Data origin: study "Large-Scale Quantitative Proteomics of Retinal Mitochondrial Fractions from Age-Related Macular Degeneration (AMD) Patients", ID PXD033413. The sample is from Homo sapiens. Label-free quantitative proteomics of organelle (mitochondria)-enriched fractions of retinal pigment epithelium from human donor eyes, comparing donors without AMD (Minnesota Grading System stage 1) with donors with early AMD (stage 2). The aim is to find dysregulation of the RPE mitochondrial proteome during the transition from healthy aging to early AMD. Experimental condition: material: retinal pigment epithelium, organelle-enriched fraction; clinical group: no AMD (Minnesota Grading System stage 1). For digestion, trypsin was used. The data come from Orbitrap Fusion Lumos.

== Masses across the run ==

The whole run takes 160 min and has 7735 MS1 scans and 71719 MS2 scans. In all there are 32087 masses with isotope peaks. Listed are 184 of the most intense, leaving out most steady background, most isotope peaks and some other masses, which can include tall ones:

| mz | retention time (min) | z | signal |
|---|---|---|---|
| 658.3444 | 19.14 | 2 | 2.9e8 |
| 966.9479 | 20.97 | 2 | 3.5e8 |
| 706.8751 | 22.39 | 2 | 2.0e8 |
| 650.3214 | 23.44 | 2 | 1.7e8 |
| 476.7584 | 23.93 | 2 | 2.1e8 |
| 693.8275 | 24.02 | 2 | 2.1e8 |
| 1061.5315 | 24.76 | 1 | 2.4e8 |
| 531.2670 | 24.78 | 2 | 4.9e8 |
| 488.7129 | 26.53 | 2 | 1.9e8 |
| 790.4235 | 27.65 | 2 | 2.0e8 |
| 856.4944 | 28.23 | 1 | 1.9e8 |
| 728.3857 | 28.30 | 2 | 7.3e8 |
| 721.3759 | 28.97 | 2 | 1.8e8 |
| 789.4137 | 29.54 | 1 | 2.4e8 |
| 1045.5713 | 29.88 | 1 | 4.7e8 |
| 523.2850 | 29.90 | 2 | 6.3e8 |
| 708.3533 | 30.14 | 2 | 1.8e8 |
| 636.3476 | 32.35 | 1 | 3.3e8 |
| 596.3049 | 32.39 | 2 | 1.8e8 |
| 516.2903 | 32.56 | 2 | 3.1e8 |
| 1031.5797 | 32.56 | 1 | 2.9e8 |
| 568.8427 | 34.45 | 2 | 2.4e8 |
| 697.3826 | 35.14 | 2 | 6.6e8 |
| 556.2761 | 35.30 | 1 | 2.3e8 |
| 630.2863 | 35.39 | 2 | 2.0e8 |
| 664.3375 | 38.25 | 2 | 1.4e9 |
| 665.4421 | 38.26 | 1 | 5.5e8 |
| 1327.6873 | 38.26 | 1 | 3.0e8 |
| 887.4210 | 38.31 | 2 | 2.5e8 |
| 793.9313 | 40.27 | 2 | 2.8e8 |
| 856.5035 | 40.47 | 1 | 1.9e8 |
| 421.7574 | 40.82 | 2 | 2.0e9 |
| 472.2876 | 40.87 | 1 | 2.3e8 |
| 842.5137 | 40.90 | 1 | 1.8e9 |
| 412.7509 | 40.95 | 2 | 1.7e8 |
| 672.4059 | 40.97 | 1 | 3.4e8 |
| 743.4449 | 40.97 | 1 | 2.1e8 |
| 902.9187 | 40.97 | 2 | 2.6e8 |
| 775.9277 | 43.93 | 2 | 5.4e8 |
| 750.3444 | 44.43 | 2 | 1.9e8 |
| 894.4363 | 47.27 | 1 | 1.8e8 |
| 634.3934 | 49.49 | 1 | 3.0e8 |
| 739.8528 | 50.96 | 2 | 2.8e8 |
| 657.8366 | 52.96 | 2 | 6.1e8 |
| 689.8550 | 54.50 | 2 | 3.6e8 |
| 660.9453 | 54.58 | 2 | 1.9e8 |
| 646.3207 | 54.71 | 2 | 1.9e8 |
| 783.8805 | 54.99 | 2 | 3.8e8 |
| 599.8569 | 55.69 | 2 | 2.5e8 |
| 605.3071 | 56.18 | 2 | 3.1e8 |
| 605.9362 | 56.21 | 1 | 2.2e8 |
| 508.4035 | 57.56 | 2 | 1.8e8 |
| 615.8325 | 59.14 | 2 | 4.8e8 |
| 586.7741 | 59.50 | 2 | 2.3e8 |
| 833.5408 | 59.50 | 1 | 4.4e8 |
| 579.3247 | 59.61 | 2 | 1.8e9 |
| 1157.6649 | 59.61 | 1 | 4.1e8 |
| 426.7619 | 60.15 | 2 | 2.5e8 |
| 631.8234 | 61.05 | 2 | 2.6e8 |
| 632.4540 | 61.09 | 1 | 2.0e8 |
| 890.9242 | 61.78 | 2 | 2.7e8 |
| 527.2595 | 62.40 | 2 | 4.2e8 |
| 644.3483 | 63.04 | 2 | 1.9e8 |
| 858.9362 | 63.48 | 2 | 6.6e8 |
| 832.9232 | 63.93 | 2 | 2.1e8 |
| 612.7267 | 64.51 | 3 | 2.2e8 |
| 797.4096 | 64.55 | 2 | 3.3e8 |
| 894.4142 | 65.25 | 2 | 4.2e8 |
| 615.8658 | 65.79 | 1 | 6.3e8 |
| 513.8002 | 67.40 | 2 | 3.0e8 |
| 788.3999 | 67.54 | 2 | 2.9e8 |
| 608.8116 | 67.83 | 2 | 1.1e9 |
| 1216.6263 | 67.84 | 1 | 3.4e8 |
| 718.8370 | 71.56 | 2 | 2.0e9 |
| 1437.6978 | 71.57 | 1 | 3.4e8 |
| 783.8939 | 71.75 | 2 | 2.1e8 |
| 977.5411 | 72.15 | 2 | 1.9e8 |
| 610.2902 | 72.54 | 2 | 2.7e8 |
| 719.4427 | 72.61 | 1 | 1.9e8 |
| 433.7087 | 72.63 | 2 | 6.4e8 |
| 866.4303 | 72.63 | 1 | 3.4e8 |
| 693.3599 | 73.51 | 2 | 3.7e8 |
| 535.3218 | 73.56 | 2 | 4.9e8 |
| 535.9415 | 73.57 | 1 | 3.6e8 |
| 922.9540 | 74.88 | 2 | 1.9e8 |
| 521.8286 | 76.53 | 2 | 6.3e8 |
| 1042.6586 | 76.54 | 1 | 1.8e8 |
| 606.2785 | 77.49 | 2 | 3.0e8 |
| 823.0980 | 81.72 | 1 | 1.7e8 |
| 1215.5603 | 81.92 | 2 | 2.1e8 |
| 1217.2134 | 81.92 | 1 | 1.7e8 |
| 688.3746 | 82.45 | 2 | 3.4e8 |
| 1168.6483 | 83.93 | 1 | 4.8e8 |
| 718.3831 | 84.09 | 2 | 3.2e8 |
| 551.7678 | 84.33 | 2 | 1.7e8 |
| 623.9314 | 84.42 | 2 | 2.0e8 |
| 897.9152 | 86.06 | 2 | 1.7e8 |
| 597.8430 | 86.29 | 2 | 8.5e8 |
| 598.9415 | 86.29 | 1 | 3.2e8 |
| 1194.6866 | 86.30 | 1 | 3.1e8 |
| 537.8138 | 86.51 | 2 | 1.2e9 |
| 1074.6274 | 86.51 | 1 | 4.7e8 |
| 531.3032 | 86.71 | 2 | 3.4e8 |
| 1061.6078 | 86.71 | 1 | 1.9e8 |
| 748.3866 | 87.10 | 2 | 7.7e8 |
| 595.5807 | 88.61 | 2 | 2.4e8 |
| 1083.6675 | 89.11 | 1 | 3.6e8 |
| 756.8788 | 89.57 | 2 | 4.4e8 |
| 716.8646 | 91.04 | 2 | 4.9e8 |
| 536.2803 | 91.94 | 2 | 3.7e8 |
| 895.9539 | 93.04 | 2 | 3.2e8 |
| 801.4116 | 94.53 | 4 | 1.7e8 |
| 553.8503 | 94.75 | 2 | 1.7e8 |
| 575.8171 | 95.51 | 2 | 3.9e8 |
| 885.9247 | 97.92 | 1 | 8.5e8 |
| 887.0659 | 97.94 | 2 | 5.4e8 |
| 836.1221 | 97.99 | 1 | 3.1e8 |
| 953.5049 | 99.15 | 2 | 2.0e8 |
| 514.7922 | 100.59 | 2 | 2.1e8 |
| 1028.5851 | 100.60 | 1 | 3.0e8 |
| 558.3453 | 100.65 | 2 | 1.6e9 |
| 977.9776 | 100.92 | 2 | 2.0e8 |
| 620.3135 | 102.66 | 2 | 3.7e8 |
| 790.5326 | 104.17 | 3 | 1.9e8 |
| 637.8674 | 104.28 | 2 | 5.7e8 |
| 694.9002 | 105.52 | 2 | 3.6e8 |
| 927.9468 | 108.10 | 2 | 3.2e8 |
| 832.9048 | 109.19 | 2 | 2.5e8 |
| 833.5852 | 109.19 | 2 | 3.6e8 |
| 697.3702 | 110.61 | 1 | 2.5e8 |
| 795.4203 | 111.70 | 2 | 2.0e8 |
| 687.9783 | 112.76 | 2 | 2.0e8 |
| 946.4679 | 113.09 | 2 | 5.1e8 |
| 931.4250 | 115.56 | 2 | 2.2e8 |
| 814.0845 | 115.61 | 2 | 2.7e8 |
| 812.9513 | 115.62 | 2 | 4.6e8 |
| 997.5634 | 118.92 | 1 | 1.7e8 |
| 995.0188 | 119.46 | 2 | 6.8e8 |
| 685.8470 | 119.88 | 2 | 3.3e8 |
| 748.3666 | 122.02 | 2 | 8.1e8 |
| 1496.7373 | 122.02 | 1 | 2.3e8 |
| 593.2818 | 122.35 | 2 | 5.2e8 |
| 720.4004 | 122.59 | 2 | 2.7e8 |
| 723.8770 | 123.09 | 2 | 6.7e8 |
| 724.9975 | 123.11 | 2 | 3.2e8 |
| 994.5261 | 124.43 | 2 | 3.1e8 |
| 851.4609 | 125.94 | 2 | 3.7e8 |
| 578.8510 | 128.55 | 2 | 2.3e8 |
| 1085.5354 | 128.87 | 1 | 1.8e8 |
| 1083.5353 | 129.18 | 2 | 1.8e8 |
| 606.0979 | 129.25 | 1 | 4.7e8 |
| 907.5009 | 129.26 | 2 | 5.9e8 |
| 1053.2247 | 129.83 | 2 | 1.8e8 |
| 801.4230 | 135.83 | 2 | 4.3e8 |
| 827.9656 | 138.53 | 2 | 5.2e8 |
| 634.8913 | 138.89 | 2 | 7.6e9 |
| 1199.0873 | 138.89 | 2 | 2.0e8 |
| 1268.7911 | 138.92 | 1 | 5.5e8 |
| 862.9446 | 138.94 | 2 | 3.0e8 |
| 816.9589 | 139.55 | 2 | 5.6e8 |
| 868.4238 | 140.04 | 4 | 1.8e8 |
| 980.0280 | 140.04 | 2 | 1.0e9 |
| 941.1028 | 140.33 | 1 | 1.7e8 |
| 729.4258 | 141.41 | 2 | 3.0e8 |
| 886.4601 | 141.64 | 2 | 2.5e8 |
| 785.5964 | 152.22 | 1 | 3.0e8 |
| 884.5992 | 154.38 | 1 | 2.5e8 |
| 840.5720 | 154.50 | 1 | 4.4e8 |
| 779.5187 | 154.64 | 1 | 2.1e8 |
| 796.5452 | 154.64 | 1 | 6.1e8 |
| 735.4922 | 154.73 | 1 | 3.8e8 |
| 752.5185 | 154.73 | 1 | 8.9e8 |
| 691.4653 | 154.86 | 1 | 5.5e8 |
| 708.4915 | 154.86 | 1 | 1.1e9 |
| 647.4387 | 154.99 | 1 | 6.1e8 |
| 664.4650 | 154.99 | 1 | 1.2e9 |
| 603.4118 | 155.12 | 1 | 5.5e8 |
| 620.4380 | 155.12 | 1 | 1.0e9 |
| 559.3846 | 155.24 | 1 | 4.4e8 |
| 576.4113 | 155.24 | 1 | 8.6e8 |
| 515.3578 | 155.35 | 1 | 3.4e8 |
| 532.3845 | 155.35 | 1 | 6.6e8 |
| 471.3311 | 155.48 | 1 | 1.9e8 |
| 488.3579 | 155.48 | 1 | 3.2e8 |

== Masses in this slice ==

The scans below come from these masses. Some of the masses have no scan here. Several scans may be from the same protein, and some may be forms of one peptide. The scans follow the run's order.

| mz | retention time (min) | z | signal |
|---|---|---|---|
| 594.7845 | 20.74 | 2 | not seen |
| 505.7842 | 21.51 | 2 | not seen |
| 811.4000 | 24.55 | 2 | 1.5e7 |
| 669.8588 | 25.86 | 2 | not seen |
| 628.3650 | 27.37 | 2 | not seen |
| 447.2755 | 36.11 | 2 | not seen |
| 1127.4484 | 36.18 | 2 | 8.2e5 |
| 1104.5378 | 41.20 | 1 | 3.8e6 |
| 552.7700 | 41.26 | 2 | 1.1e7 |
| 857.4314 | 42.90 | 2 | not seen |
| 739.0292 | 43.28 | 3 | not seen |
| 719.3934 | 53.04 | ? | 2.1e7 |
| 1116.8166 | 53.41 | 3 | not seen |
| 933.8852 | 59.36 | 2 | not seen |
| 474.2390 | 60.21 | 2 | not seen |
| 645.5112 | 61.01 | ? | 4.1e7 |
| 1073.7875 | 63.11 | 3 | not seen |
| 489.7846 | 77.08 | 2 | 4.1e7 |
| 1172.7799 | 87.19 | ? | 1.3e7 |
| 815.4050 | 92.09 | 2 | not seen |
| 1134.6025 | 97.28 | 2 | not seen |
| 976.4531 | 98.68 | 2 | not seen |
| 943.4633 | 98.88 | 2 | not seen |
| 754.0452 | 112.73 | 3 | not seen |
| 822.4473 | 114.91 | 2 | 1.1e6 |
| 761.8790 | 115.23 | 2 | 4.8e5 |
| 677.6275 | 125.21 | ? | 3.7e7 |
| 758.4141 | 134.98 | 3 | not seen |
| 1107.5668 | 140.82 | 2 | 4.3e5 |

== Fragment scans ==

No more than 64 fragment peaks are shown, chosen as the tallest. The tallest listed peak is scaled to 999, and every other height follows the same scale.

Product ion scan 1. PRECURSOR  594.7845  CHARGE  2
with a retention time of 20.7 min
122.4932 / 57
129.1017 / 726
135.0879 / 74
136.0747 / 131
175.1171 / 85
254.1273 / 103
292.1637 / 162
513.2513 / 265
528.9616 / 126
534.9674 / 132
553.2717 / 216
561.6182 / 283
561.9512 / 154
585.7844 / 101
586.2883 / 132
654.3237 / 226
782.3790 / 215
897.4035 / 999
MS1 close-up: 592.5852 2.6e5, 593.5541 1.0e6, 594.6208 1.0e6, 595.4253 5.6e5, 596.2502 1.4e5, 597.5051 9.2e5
Assignment: YKDQTGGYTR
Chance of being right: 0.99
Source protein: Large ribosomal subunit protein bL17m (MRPL17, Q9NRX2)
Fragment assignments:
immonium Y 136.0747
y1 175.1171
b2 292.1637
y9++ 513.2513
y5 553.2717
prec-H2O++ 585.7844
prec-H2O++ isotope 586.2883
y6 654.3237
y7 782.3790
y8 897.4035

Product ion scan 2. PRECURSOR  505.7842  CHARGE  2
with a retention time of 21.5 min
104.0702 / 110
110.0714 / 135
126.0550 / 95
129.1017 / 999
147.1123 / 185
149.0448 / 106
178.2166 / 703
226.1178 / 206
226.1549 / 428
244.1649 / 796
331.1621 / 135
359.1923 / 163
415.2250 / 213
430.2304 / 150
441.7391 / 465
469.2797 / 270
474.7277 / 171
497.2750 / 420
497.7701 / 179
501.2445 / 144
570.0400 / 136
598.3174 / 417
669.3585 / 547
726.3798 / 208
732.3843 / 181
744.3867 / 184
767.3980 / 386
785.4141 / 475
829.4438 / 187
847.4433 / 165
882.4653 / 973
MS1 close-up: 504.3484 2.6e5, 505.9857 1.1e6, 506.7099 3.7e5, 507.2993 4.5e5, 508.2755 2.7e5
Assignment: KPSQTPQPK
Chance of being right: 0.99
Source protein: Receptor expression-enhancing protein 6 (REEP6, Q96HR9)
Fragment assignments:
y1-H2O 129.1017
y1 147.1123
int(PQ) 226.1178
b2 226.1549
y2 244.1649
y8++ 441.7391
y4 469.2797
prec-NH3++ 497.2750
b7 767.3980
y7 785.4141
y8 882.4653

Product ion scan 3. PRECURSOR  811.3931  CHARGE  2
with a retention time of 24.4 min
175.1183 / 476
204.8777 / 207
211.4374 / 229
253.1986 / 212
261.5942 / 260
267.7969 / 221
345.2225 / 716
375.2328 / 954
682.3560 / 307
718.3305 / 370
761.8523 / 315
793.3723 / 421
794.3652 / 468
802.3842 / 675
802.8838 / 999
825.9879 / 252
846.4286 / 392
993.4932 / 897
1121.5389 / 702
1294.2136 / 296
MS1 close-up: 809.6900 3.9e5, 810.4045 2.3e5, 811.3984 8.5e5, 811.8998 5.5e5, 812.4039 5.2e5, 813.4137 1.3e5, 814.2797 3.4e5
Assignment: EENKQFKEEDGLR
Chance of being right: 0.99
Source protein: Vesicle-associated membrane protein-associated protein B/C (VAPB, O95292)
Fragment assignments:
y1 175.1183
y3 345.2225
y11++ 682.3560
y6 718.3305
prec-H2O++ 802.3842
prec-NH3++ 802.8838
y7 846.4286
y8 993.4932
y9 1121.5389

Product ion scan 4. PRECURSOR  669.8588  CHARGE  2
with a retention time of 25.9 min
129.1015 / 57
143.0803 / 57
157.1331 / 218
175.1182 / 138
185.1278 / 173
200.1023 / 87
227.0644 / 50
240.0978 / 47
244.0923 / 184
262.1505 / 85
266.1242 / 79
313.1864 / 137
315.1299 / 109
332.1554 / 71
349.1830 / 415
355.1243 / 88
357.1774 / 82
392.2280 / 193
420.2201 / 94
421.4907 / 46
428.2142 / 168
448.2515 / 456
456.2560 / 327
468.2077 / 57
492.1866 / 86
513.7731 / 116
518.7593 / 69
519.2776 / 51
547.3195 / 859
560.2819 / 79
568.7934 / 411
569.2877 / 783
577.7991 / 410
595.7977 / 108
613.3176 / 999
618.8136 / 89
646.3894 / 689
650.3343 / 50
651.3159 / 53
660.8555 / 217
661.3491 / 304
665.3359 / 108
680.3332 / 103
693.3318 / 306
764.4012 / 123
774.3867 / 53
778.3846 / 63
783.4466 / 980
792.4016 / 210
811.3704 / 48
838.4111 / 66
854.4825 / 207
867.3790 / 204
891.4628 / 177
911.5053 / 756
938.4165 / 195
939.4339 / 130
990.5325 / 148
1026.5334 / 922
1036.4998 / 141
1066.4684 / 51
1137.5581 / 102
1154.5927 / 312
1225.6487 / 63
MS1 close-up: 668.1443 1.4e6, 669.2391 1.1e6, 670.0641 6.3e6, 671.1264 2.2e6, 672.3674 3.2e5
Assignment: LAQDGAHVVVSSR
Chance of being right: 0.99
Source protein: Dehydrogenase/reductase SDR family member 4 (DHRS4, Q9BTZ2)
Fragment assignments:
a2 157.1331
y1 175.1182
b2 185.1278
int(AQ) 200.1023
int(QD) 244.0923
y2 262.1505
int(GAH) 266.1242
b3 313.1864
int(AQD) 315.1299
y3-NH3 332.1554
y3 349.1830
y7++ 392.2280
b4 428.2142
y4 448.2515
y9++ 456.2560
b5-NH3 468.2077
y10++ 513.7731
y5 547.3195
y11-H2O++ 568.7934
y11-NH3++ 569.2877
y11++ 577.7991
y12++ 613.3176
y6 646.3894
prec-H2O++ 660.8555
prec-NH3++ 661.3491
a7 665.3359
b7 693.3318
a8 764.4012
b8-H2O 774.3867
y7 783.4466
b8 792.4016
y8 854.4825
b9 891.4628
y9 911.5053
b10 990.5325
y10 1026.5334
y11-NH3 1137.5581
y11 1154.5927

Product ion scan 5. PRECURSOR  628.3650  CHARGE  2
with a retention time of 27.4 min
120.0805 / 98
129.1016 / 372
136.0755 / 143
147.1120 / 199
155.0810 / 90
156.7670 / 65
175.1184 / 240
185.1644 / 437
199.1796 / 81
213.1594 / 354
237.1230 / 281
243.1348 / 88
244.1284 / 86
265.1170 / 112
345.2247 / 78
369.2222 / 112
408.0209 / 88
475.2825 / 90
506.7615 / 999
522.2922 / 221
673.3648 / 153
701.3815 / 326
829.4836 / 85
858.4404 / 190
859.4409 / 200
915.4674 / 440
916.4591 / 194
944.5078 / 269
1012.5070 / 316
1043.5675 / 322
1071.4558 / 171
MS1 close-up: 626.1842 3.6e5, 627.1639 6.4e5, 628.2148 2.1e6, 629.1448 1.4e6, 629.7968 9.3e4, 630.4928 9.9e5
Assignment: LVVDKPEQTVK
Chance of being right: 0.99
Source protein: Mitochondrial nucleoid-associated protein 1 (MTNAP1, Q9BSJ5)
Fragment assignments:
y1-H2O 129.1016
y1 147.1120
a2 185.1644
b2 213.1594
y4 475.2825
y9++ 522.2922
y6 701.3815
y7 829.4836
y8 944.5078
y9 1043.5675
Looks chimeric with: LEPGGGAEAQAVR, charge 2, m/z 627.82; its peaks: y1 175.1184, b2 243.1348, y3 345.2247, y6 673.3648, y9 858.4404, y10 915.4674

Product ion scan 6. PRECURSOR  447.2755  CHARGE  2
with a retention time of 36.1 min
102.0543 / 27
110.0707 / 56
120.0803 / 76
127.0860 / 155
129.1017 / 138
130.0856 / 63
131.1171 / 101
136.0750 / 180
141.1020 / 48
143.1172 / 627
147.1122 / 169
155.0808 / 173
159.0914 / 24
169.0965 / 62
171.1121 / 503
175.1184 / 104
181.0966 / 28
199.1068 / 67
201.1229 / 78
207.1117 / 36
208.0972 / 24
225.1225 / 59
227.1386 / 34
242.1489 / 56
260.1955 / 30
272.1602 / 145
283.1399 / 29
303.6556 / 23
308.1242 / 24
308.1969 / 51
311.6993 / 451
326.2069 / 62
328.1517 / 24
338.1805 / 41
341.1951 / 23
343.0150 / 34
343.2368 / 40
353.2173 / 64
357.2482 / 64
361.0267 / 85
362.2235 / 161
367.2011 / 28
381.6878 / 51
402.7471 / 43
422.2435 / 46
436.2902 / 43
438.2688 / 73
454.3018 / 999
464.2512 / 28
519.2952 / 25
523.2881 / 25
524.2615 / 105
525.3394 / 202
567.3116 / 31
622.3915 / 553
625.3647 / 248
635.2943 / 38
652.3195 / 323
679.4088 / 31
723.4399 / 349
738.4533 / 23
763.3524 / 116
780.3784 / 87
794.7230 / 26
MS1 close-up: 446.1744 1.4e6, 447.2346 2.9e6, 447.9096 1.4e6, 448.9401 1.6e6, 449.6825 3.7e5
Assignment: AVTPAPPIK
Chance of being right: 0.99
Source protein: NADH dehydrogenase [ubiquinone] 1 alpha subcomplex subunit 7 (NDUFA7, O95182)
Fragment assignments:
y1-H2O 129.1017
y1-NH3 130.0856
int(PA-CO) 141.1020
a2 143.1172
y1 147.1122
int(PA) 169.0965
b2 171.1121
int(TP-H2O) 181.0966
int(TP) 199.1068
int(VT) 201.1229
y2 260.1955
b3 272.1602
int(PPI) 308.1969
y6++ 311.6993
y7-H2O++ 353.2173
y3 357.2482
y7++ 362.2235
b5-H2O 422.2435
y4-H2O 436.2902
prec-H2O++ 438.2688
y4 454.3018
b6-H2O 519.2952
y5 525.3394
y6 622.3915
y7 723.4399

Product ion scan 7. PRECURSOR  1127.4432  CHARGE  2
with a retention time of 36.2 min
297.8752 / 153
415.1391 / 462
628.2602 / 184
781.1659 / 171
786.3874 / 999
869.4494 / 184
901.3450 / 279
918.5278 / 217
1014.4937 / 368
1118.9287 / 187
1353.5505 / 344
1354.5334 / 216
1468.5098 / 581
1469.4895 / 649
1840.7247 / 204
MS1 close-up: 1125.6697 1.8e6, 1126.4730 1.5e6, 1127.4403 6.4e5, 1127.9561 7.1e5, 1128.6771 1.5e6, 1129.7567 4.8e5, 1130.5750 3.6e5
Assignment: C[Pyro-carbamidomethyl]RDPHHDYC[Carbamidomethyl]EDWPEAQR
Chance of being right: 0.40
Source protein: ER membrane protein complex subunit 8 (EMC8, O43402), if the peptide is right
Fragment assignments:
b3 415.1391
y6 786.3874
b7 901.3450
prec-NH3++ 1118.9287
y10 1353.5505
b11 1468.5098

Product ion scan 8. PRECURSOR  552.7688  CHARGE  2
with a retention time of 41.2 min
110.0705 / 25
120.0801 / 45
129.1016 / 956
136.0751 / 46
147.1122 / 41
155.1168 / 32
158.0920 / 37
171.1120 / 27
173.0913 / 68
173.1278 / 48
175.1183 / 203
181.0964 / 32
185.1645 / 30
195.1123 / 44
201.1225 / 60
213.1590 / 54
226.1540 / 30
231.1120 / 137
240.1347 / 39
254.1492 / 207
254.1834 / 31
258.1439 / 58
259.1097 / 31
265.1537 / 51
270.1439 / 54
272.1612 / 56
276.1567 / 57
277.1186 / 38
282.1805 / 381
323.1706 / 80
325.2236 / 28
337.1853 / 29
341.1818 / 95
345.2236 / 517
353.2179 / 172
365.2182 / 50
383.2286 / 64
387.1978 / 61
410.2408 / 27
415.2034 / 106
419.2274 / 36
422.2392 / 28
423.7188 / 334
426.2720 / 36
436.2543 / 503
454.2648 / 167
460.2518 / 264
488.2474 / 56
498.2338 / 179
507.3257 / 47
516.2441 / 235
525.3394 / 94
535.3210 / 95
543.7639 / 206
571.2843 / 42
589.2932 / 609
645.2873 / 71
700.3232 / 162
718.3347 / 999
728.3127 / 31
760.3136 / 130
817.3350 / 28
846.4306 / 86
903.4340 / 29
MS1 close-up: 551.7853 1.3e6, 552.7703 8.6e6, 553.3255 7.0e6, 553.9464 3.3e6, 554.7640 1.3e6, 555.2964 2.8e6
Compared with scan 3, this peptide measures about 517.25 Da lighter. The peaks in common include that scan's y1, y3, y6 and y7.
Assignment: [Gln->pyro-Glu]-QFKEEDGLR
Chance of being right: 0.99
Source protein: Vesicle-associated membrane protein-associated protein B/C (VAPB, O95292)
Fragment assignments:
immonium F 120.0801
y1-NH3 158.0920
int(GL) 171.1120
y1 175.1183
a2 231.1120
int(KE-H2O) 240.1347
int(KE) 258.1439
b2 259.1097
y3 345.2236
b3 387.1978
y7-NH3++ 415.2034
y7++ 423.7188
y4 460.2518
y8-H2O++ 488.2474
b4-H2O 498.2338
b4 516.2441
prec-H2O++ 543.7639
y5-H2O 571.2843
y5 589.2932
b5 645.2873
y6-H2O 700.3232
y6 718.3347
b6 760.3136
b7 817.3350
y7 846.4306

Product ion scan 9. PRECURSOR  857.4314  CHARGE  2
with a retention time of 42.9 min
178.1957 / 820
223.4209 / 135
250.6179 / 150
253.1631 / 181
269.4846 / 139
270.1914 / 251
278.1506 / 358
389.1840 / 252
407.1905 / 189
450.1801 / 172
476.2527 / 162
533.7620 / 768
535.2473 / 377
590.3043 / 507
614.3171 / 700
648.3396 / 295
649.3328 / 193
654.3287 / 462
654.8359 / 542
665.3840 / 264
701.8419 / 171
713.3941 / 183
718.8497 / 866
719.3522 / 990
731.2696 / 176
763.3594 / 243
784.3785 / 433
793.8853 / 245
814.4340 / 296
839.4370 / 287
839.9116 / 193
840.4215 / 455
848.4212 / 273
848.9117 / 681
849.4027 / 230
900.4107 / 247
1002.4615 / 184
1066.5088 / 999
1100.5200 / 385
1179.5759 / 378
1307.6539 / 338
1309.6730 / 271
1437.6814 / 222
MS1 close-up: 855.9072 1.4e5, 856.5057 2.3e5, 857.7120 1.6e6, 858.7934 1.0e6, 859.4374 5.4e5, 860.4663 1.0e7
Assignment: LRGTADVTHDLQEMK
Chance of being right: 0.99
Source protein: Solute carrier family 2, facilitated glucose transporter member 1 (SLC2A1, P11166)
Fragment assignments:
b2-NH3 253.1631
b2 270.1914
y2 278.1506
y3-H2O 389.1840
y3 407.1905
b9++ 476.2527
b10++ 533.7620
y4 535.2473
b11++ 590.3043
b6 614.3171
y5 648.3396
b12++ 654.3287
b12++ isotope 654.8359
b7 713.3941
b13++ 718.8497
b13++ isotope 719.3522
y6 763.3594
b14++ 784.3785
b8 814.4340
prec-H2O++ 848.4212
prec-NH3++ 848.9117
y7 900.4107
b10 1066.5088
y9 1100.5200
b12 1307.6539

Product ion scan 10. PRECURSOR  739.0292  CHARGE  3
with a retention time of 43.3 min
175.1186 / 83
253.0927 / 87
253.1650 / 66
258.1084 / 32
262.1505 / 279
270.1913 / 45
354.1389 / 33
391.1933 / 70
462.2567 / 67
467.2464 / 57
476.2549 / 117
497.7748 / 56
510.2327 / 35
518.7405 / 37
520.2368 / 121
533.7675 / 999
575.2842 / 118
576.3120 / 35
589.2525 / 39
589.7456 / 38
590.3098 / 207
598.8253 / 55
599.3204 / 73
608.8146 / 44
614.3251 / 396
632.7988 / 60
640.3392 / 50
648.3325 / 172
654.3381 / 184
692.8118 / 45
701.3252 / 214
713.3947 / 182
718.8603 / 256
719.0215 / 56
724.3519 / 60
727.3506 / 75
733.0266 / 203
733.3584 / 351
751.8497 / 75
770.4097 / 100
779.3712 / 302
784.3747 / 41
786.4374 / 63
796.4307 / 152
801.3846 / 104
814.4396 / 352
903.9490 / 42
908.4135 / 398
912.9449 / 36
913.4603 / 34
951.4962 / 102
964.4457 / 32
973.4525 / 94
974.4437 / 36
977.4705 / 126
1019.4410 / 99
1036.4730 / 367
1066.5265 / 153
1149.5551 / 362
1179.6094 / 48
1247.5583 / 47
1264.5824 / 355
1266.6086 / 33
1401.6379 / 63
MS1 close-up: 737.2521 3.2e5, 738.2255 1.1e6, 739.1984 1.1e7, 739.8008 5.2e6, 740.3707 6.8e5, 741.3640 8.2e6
Relative to scan 9, the neutral mass is about 501.22 Da heavier. Recurring here: that scan's b8, b9++, b10, b10++, b11++, b12++, b13++ and b14++. Moved by the same mass: that scan's y2 to 779.3712 (y6 here), y3 to 908.4135 (y7 here), y4 to 1036.4730 (y8 here), y5 to 1149.5551 (y9 here), y6 to 1264.5824 (y10 here).
Assignment: LRGTADVTHDLQEMKEESR
Chance of being right: 0.99
Source protein: Solute carrier family 2, facilitated glucose transporter member 1 (SLC2A1, P11166)
Fragment assignments:
y1 175.1186
int(HD) 253.0927
b2-NH3 253.1650
int(QE) 258.1084
y2 262.1505
b2 270.1913
int(THD) 354.1389
y3 391.1933
b9-H2O++ 467.2464
b9++ 476.2549
y8++ 518.7405
y4 520.2368
b10++ 533.7675
y9++ 575.2842
b11++ 590.3098
b6 614.3251
y10++ 632.7988
y5 648.3325
b12++ 654.3381
y11-NH3++ 692.8118
y11++ 701.3252
b7 713.3947
b13++ 718.8603
prec-H2O+++ 733.0266
prec-NH3+++ 733.3584
y12++ 751.8497
y6 779.3712
b14++ 784.3747
b8-H2O 796.4307
y13++ 801.3846
b8 814.4396
b16-H2O++ 903.9490
y7 908.4135
b16++ 912.9449
b9 951.4962
y17-H2O++ 964.4457
y17++ 973.4525
b17++ 977.4705
y8-NH3 1019.4410
y8 1036.4730
b10 1066.5265
y9 1149.5551
b11 1179.6094
y10-NH3 1247.5583
y10 1264.5824
y11 1401.6379

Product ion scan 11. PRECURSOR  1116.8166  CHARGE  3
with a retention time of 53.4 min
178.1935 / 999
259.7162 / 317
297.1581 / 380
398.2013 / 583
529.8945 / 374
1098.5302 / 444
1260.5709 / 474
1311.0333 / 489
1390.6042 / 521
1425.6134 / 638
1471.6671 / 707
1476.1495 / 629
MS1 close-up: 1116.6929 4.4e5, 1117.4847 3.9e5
Assignment: TPGAATASASGAAEDGAC[Carbamidomethyl]GC[Carbamidomethyl]LPNPGTFEEC[Carbamidomethyl]HRK with an M+1 precursor
Chance of being right: 0.20
Not ruled out: TPGAATASASGAAEDGAC[Carbamidomethyl]GC[Carbamidomethyl]LPN[Deamidated]PGTFEEC[Carbamidomethyl]HRK [0.15]
Deamidation and a 13C precursor both add about 1 Da.
Source protein: Mitochondrial import receptor subunit TOM40 homolog (TOMM40, O96008), if the peptide is right
Fragment assignments (top candidate):
int(PGAA) 297.1581
b5 398.2013
y10 1260.5709
y12 1471.6671

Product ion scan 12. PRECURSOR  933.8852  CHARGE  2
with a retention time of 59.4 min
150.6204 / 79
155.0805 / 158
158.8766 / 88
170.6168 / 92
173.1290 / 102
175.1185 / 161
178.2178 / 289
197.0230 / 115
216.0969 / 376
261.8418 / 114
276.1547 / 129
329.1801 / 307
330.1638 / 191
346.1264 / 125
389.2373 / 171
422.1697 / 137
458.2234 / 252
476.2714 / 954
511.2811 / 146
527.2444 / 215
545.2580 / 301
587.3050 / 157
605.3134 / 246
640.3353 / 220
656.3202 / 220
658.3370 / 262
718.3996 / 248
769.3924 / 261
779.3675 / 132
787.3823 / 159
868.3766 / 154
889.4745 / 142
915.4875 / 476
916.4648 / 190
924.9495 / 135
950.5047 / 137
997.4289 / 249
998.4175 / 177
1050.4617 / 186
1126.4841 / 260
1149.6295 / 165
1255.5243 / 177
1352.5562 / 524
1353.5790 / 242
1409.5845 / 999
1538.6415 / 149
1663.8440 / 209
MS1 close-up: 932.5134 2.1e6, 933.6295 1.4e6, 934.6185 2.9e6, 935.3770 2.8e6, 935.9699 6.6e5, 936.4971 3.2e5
Assignment: GPSSEGPEEED[Dehydrated]GEGFSFK
Chance of being right: 0.25
Not ruled out: GPSSEGPEEEDGEGFS[Dehydrated]FK [0.05]
These differ only in where the modification sits.
Source protein: Matrix-remodeling-associated protein 7 (MXRA7, P84157), if the peptide is right
Fragment assignments (top candidate):
b2 155.0805
y8 868.3766
y9 997.4289
y10 1126.4841
y11 1255.5243
y12 1352.5562
y13 1409.5845
y14 1538.6415

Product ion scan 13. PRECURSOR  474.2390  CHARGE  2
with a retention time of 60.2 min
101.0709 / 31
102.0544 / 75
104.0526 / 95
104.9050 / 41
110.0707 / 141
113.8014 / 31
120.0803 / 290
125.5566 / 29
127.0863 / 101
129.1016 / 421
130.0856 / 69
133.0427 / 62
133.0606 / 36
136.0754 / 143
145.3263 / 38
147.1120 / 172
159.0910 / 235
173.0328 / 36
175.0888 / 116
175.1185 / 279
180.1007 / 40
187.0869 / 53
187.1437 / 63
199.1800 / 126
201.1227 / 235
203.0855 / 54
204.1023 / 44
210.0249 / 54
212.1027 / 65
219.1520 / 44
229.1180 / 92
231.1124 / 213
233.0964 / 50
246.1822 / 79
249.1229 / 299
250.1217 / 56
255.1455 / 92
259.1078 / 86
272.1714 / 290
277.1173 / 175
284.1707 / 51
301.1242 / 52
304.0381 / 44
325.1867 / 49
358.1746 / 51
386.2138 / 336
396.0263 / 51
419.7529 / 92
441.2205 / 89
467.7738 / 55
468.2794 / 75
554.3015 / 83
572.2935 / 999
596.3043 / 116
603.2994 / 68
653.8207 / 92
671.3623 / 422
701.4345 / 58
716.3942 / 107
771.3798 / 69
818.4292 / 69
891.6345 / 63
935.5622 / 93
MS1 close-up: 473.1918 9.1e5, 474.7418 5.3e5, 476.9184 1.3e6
Assignment: EFVWNPR
Chance of being right: 0.99
Source protein: Sodium/potassium-transporting ATPase subunit beta-2 (ATP1B2, P14415)
Fragment assignments:
a1 102.0544
immonium F 120.0803
immonium W 159.0910
y1 175.1185
int(NP) 212.1027
a2 249.1229
y2-NH3 255.1455
b2-H2O 259.1078
y2 272.1714
b2 277.1173
b3-H2O 358.1746
y3 386.2138
y4 572.2935
y5 671.3623
y6 818.4292

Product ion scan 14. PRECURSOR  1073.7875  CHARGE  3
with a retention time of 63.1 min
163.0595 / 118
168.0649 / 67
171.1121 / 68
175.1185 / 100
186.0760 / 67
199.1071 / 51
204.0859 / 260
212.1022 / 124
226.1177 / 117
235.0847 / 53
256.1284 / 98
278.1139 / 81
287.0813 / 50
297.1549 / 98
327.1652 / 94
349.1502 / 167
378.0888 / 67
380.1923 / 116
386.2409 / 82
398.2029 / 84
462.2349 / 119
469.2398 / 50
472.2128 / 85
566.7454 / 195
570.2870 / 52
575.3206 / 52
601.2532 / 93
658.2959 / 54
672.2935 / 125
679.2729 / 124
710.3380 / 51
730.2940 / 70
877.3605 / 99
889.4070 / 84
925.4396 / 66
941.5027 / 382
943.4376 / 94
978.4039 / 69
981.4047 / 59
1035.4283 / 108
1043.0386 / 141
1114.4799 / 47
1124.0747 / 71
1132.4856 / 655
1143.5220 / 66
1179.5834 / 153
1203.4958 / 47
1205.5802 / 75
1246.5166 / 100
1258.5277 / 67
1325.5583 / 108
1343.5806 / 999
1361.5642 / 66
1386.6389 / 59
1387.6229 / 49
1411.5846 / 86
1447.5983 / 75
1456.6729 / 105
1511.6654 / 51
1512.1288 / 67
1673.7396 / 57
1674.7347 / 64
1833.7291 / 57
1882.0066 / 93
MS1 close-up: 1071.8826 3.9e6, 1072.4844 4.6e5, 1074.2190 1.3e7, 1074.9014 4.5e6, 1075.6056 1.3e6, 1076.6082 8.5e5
Assignment: TPGAATASASGAAEDGAC[Carbamidomethyl]GC[Carbamidomethyl]LPNPGTFEEC[Carbamidomethyl]HR
Chance of being right: 0.98
Source protein: Mitochondrial import receptor subunit TOM40 homolog (TOMM40, O96008)
Fragment assignments:
a2 171.1121
y1 175.1185
b2 199.1071
int(PN) 212.1022
int(PGA) 226.1177
b3 256.1284
int(PGAA) 297.1549
b4 327.1652
int(C[Carbamidomethyl]GC[Carbamidomethyl]) 378.0888
b5-H2O 380.1923
b5 398.2029
int(PGAATA) 469.2398
y3 472.2128
y9++ 566.7454
b7 570.2870
y4 601.2532
y11++ 672.2935
b9-H2O 710.3380
y5 730.2940
y6 877.3605
b12-H2O 925.4396
b12 943.4376
y7 978.4039
y17++ 981.4047
y8 1035.4283
y9-H2O 1114.4799
y9 1132.4856
b14 1143.5220
y10 1246.5166
y25++ 1325.5583
y11 1343.5806
y27++ 1411.5846
y12 1456.6729
y14 1673.7396
y14 isotope 1674.7347
y15 1833.7291

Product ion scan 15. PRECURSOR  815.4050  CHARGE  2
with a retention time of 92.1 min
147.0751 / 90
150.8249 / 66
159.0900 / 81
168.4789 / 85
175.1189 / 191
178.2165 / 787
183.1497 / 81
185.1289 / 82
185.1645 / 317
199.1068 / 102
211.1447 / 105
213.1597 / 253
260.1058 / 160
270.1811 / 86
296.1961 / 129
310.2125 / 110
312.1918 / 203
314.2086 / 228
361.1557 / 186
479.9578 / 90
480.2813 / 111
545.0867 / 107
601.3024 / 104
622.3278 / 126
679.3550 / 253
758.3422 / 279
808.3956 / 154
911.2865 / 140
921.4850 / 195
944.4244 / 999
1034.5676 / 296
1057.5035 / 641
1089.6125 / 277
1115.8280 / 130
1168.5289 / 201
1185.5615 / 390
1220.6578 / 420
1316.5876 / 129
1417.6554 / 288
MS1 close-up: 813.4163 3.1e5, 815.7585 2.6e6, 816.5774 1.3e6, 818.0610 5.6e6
Assignment: LVTMQIWD[Dehydrated]TAGQER
Chance of being right: 0.55
Not ruled out: LVTMQIWDT[Dehydrated]AGQER [0.25]; LVTMQIWDTAGQE[Dehydrated]R [0.05]
These differ only in where the modification sits.
Source protein: Ras-related protein Rab-7a (RAB7A, P51149)
Fragment assignments (top candidate):
immonium W 159.0900
y1 175.1189
a2 185.1645
b2 213.1597
int(MQ) 260.1058
b3-H2O 296.1961
b3 314.2086
int(TMQ) 361.1557
y7 758.3422
y8 944.4244
y9 1057.5035
y10-NH3 1168.5289
y10 1185.5615
y11 1316.5876
y12 1417.6554

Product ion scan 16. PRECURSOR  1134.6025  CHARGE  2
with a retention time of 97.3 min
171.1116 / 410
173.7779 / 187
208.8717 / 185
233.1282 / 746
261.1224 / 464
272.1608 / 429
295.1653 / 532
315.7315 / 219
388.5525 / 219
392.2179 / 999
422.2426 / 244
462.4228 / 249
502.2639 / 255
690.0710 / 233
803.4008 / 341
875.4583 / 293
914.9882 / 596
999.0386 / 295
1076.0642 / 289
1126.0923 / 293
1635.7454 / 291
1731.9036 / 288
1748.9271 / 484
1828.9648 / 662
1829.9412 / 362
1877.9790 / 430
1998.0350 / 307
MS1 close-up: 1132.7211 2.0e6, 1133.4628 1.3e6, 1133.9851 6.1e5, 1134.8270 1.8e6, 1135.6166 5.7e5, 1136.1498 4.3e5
Against scan 6, the neutral mass is about 1374.65 Da heavier. Shared peaks include that scan's b2 and b3. Shifted by that mass, divided by the ion's charge: scan 6's y3 to 1731.9036 (y14 here), y4 to 1828.9648 (y15 here), y6++ to 999.0386 (y17++ here).
Assignment: AVTPAPPIKRWELSSDQPYL
Chance of being right: 0.90
Source protein: NADH dehydrogenase [ubiquinone] 1 alpha subcomplex subunit 7 (NDUFA7, O95182)
Fragment assignments:
b2 171.1116
int(PY-CO) 233.1282
int(PY) 261.1224
b3 272.1608
y2 295.1653
y3 392.2179
b5-H2O 422.2426
y4-H2O 502.2639
y15++ 914.9882
y17++ 999.0386
prec-NH3++ 1126.0923
y14 1731.9036
b16 1748.9271
y15 1828.9648

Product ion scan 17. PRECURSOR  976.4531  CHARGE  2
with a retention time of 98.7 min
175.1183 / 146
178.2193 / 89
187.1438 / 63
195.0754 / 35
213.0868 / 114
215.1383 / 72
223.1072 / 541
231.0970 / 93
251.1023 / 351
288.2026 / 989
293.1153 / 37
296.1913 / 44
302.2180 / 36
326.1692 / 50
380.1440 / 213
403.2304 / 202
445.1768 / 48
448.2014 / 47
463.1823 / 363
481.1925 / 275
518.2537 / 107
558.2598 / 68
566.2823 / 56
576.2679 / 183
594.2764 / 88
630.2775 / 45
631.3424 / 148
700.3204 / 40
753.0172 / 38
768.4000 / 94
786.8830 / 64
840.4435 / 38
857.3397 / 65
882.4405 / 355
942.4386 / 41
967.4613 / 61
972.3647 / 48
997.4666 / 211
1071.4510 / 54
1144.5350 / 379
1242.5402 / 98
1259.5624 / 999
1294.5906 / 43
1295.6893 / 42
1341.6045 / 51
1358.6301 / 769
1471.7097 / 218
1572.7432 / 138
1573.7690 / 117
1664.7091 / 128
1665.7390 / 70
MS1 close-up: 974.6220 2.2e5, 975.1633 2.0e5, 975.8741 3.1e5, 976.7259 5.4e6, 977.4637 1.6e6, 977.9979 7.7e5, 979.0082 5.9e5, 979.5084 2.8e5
Assignment: SYETLVDFDNHLDDIR
Chance of being right: 0.99
Source protein: ER membrane protein complex subunit 8 (EMC8, O43402)
Fragment assignments:
y1 175.1183
int(TL-CO) 187.1438
int(ET-H2O) 213.0868
int(TL) 215.1383
a2 223.1072
int(ET) 231.0970
b2 251.1023
y2 288.2026
b3 380.1440
y3 403.2304
b4-H2O 463.1823
b4 481.1925
y4 518.2537
a5 566.2823
b5-H2O 576.2679
b5 594.2764
y10++ 630.2775
y5 631.3424
y6 768.4000
y13++ 786.8830
y7 882.4405
y8 997.4666
y9 1144.5350
y10-NH3 1242.5402
y10 1259.5624
y11-NH3 1341.6045
y11 1358.6301
y12 1471.7097
b14 1664.7091

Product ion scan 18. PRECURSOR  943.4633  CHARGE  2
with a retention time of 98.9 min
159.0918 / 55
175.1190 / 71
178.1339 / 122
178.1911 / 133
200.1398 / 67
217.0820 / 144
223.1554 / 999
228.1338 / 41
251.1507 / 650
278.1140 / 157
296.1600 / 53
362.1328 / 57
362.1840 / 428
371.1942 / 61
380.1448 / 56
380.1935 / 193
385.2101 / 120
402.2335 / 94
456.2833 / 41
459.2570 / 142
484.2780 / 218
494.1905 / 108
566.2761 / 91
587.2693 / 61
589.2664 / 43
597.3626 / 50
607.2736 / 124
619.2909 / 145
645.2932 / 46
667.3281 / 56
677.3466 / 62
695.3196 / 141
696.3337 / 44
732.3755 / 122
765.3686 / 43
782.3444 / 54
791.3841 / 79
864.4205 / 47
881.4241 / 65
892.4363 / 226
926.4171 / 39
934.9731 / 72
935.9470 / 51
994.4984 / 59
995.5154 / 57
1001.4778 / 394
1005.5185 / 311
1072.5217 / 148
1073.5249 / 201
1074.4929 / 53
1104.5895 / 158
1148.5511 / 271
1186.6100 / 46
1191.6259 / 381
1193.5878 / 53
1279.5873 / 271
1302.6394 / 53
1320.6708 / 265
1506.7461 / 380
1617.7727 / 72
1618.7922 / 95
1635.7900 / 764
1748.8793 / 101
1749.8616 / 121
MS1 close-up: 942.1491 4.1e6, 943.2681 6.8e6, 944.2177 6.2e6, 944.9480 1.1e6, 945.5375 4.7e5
Assignment: HIEWESVLTNTAGC[Carbamidomethyl]LR
Chance of being right: 0.99
Source protein: Catenin delta-1 (CTNND1, O60716)
Fragment assignments:
immonium W 159.0918
y1 175.1190
int(ES) 217.0820
a2 223.1554
b2 251.1507
b3-H2O 362.1840
b3 380.1935
b4 566.2761
a5 667.3281
y6 677.3466
b5 695.3196
b6 782.3444
y7 791.3841
b7 881.4241
y8 892.4363
prec-NH3++ 934.9731
b8 994.4984
y9 1005.5185
y10 1104.5895
y11 1191.6259
y12-H2O 1302.6394
y12 1320.6708
y13 1506.7461
y14-H2O 1617.7727
y14-NH3 1618.7922
y14 1635.7900
y15 1748.8793

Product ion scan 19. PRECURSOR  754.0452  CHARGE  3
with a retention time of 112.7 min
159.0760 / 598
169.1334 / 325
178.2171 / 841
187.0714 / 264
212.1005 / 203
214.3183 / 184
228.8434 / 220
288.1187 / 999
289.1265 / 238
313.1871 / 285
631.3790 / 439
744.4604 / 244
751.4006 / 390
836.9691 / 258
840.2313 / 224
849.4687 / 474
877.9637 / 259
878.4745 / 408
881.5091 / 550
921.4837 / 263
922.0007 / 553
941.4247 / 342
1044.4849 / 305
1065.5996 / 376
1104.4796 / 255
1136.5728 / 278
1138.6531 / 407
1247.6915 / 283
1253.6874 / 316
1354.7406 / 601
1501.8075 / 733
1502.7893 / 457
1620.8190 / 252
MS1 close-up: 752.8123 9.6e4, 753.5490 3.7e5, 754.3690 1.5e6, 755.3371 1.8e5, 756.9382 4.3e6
Assignment: TGEMSGPVFTDSGIHIILRTE
Chance of being right: 0.99
Source protein: Peptidyl-prolyl cis-trans isomerase NIMA-interacting 1 (PIN1, Q13526)
Fragment assignments:
b2 159.0760
int(GE) 187.0714
b3 288.1187
y5 631.3790
y6 744.4604
y13++ 751.4006
y15++ 849.4687
y16++ 877.9637
y7 881.5091
y17++ 921.4837
b11-H2O 1104.4796
y10 1138.6531
y11 1253.6874
y12 1354.7406
y13 1501.8075

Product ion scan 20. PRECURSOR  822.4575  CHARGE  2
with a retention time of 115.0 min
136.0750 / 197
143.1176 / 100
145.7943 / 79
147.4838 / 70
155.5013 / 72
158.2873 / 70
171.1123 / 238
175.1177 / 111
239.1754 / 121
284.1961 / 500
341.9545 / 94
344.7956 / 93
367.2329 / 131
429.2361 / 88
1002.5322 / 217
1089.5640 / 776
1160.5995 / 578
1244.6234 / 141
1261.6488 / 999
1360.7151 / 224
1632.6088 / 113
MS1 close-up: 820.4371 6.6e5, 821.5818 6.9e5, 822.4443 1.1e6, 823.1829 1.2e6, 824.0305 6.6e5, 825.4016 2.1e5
Assignment: VALVTASTD[Dehydrated]GIGFAIAR
Chance of being right: 0.25
Not ruled out: VALVTAST[Dehydrated]DGIGFAIAR [0.10]
These differ only in where the modification sits.
Source protein: Dehydrogenase/reductase SDR family member 4 (DHRS4, Q9BTZ2) (or a close relative), if the peptide is right
Fragment assignments (top candidate):
a2 143.1176
b2 171.1123
y1 175.1177
b3 284.1961
y10 1002.5322
y11 1089.5640
y12 1160.5995
y13-NH3 1244.6234
y13 1261.6488
y14 1360.7151

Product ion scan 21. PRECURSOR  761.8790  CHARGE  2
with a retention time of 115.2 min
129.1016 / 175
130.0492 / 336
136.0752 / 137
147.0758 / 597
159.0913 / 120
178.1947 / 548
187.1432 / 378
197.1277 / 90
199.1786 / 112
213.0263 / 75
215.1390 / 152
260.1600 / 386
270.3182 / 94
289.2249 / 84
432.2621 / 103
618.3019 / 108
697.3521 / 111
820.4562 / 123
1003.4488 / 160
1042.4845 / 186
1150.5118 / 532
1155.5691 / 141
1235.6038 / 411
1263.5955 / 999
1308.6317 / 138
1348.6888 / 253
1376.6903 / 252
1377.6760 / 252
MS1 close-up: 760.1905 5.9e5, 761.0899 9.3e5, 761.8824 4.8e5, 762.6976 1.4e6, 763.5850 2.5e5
Assignment: TLDSWRDEFLIQ
Chance of being right: 0.90
Source protein: Ras-related protein Rab-7a (RAB7A, P51149)
Fragment assignments:
y1-NH3 130.0492
y1 147.0758
immonium W 159.0913
a2 187.1432
b2-H2O 197.1277
b2 215.1390
y2 260.1600
b8 1003.4488
b9 1150.5118
a10 1235.6038
b10 1263.5955
y10 1308.6317
a11 1348.6888
b11 1376.6903

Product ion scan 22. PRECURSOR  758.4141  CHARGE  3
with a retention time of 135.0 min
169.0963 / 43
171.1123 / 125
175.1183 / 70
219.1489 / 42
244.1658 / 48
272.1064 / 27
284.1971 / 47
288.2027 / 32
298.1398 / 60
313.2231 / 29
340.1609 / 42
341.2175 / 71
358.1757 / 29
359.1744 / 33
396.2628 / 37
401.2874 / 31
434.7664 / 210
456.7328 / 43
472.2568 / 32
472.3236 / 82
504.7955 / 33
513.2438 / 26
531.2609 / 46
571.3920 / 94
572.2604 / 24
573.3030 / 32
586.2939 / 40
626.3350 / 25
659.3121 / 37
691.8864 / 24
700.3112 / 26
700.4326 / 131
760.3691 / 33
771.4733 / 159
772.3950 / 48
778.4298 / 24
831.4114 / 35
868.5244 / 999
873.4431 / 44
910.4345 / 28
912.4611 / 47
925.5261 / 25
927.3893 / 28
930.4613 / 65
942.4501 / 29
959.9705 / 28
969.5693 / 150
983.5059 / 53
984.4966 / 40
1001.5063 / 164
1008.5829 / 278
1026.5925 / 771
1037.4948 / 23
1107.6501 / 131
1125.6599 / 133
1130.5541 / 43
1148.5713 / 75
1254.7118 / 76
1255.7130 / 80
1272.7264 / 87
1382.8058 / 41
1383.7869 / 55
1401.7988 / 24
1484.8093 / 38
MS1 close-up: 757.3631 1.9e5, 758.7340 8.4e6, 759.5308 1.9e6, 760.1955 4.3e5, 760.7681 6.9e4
Assignment: AVIGMTAGATGAFVGTPAEVALIR
Chance of being right: 0.99
Source protein: Mitochondrial 2-oxoglutarate/malate carrier protein (SLC25A11, Q02978)
Fragment assignments:
int(PA) 169.0963
b2 171.1123
y1 175.1183
b3 284.1971
y2 288.2027
int(PAE) 298.1398
a4 313.2231
b4 341.2175
y3 401.2874
y8++ 434.7664
b5 472.2568
y4 472.3236
y10-H2O++ 504.7955
y5 571.3920
b6 573.3030
b7-H2O 626.3350
y14-H2O++ 691.8864
y6 700.4326
y7 771.4733
b9 772.3950
y16-NH3++ 778.4298
y8 868.5244
b10 873.4431
b11-H2O 912.4611
b11 930.4613
y9 969.5693
b12 1001.5063
y10-H2O 1008.5829
y10 1026.5925
y11-H2O 1107.6501
y11 1125.6599
b13-H2O 1130.5541
b13 1148.5713
y12-H2O 1254.7118
y12-NH3 1255.7130
y12 1272.7264
y15-NH3 1484.8093

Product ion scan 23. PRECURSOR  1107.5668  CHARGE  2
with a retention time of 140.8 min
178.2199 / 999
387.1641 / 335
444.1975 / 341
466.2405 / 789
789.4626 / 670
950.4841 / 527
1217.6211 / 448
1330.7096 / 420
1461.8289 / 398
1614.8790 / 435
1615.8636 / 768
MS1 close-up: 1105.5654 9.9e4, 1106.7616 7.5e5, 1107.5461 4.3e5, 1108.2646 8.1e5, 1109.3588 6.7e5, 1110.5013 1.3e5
Assignment: [Acetyl]-MVGGGGVGGGLLENANPLIYQR
Chance of being right: 0.90
Source protein: Cytosolic iron-sulfur assembly component 2B (CIAO2B, Q9Y3D0)
Fragment assignments:
b4 387.1641
b5 444.1975
y3 466.2405
y6 789.4626
y10 1217.6211
y11 1330.7096
y15 1614.8790

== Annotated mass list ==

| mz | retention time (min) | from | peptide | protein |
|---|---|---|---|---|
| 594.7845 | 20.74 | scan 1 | YKDQTGGYTR | MRPL17 |
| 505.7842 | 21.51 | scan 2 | KPSQTPQPK | REEP6 |
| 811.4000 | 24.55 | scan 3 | EENKQFKEEDGLR | VAPB |
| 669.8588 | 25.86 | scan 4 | LAQDGAHVVVSSR | DHRS4 |
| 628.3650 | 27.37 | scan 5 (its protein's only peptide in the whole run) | LVVDKPEQTVK | MTNAP1 (rests on one peptide) |
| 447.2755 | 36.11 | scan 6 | AVTPAPPIK | NDUFA7 |
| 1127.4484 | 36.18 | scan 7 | C[Pyro-carbamidomethyl]RDPHHDYC[Carbamidomethyl]EDWPEAQR (only a guess) | EMC8, if the peptide is right |
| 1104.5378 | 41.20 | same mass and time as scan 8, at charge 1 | [Gln->pyro-Glu]-QFKEEDGLR | VAPB |
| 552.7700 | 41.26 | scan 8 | [Gln->pyro-Glu]-QFKEEDGLR | VAPB |
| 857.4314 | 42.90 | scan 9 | LRGTADVTHDLQEMK | SLC2A1 |
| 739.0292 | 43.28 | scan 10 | LRGTADVTHDLQEMKEESR | SLC2A1 |
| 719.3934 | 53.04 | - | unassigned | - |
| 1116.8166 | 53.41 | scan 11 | TPGAATASASGAAEDGAC[Carbamidomethyl]GC[Carbamidomethyl]LPNPGTFEEC[Carbamidomethyl]HRK with an M+1 precursor (only a guess) | TOMM40, if the peptide is right |
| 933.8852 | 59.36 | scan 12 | GPSSEGPEEED[Dehydrated]GEGFSFK (only a guess) | MXRA7, if the peptide is right |
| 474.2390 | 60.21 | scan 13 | EFVWNPR | ATP1B2 |
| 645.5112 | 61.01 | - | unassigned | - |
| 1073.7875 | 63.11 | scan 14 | TPGAATASASGAAEDGAC[Carbamidomethyl]GC[Carbamidomethyl]LPNPGTFEEC[Carbamidomethyl]HR | TOMM40 |
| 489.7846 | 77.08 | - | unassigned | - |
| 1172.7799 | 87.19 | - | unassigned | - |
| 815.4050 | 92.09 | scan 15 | LVTMQIWD[Dehydrated]TAGQER (site uncertain) | RAB7A |
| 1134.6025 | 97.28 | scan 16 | AVTPAPPIKRWELSSDQPYL | NDUFA7 |
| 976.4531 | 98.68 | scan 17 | SYETLVDFDNHLDDIR | EMC8 |
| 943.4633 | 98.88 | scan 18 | HIEWESVLTNTAGC[Carbamidomethyl]LR | CTNND1 |
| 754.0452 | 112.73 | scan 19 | TGEMSGPVFTDSGIHIILRTE | PIN1 |
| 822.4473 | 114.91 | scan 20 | VALVTASTD[Dehydrated]GIGFAIAR (only a guess) | DHRS4 (or a close relative), if the peptide is right |
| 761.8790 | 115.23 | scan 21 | TLDSWRDEFLIQ | RAB7A |
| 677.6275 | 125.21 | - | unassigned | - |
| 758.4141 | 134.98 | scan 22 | AVIGMTAGATGAFVGTPAEVALIR | SLC25A11 |
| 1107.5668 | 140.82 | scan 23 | [Acetyl]-MVGGGGVGGGLLENANPLIYQR | CIAO2B |

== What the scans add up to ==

- Scans 3 and 8: 2 peptides of Vesicle-associated membrane protein-associated protein B/C (VAPB, O95292). These scans cover residues 185-197 of its 243 residues.
- Scans 6 and 16: 2 peptides of NADH dehydrogenase [ubiquinone] 1 alpha subcomplex subunit 7 (NDUFA7, O95182). These scans cover residues 94-113 of its 113 residues.
- Scans 9 and 10: 2 peptides of Solute carrier family 2, facilitated glucose transporter member 1 (SLC2A1, P11166). These scans cover residues 231-249 of its 492 residues.
- Scans 15 and 21: 2 peptides of Ras-related protein Rab-7a (RAB7A, P51149). These scans cover residues 56-69 and 98-109 of its 207 residues.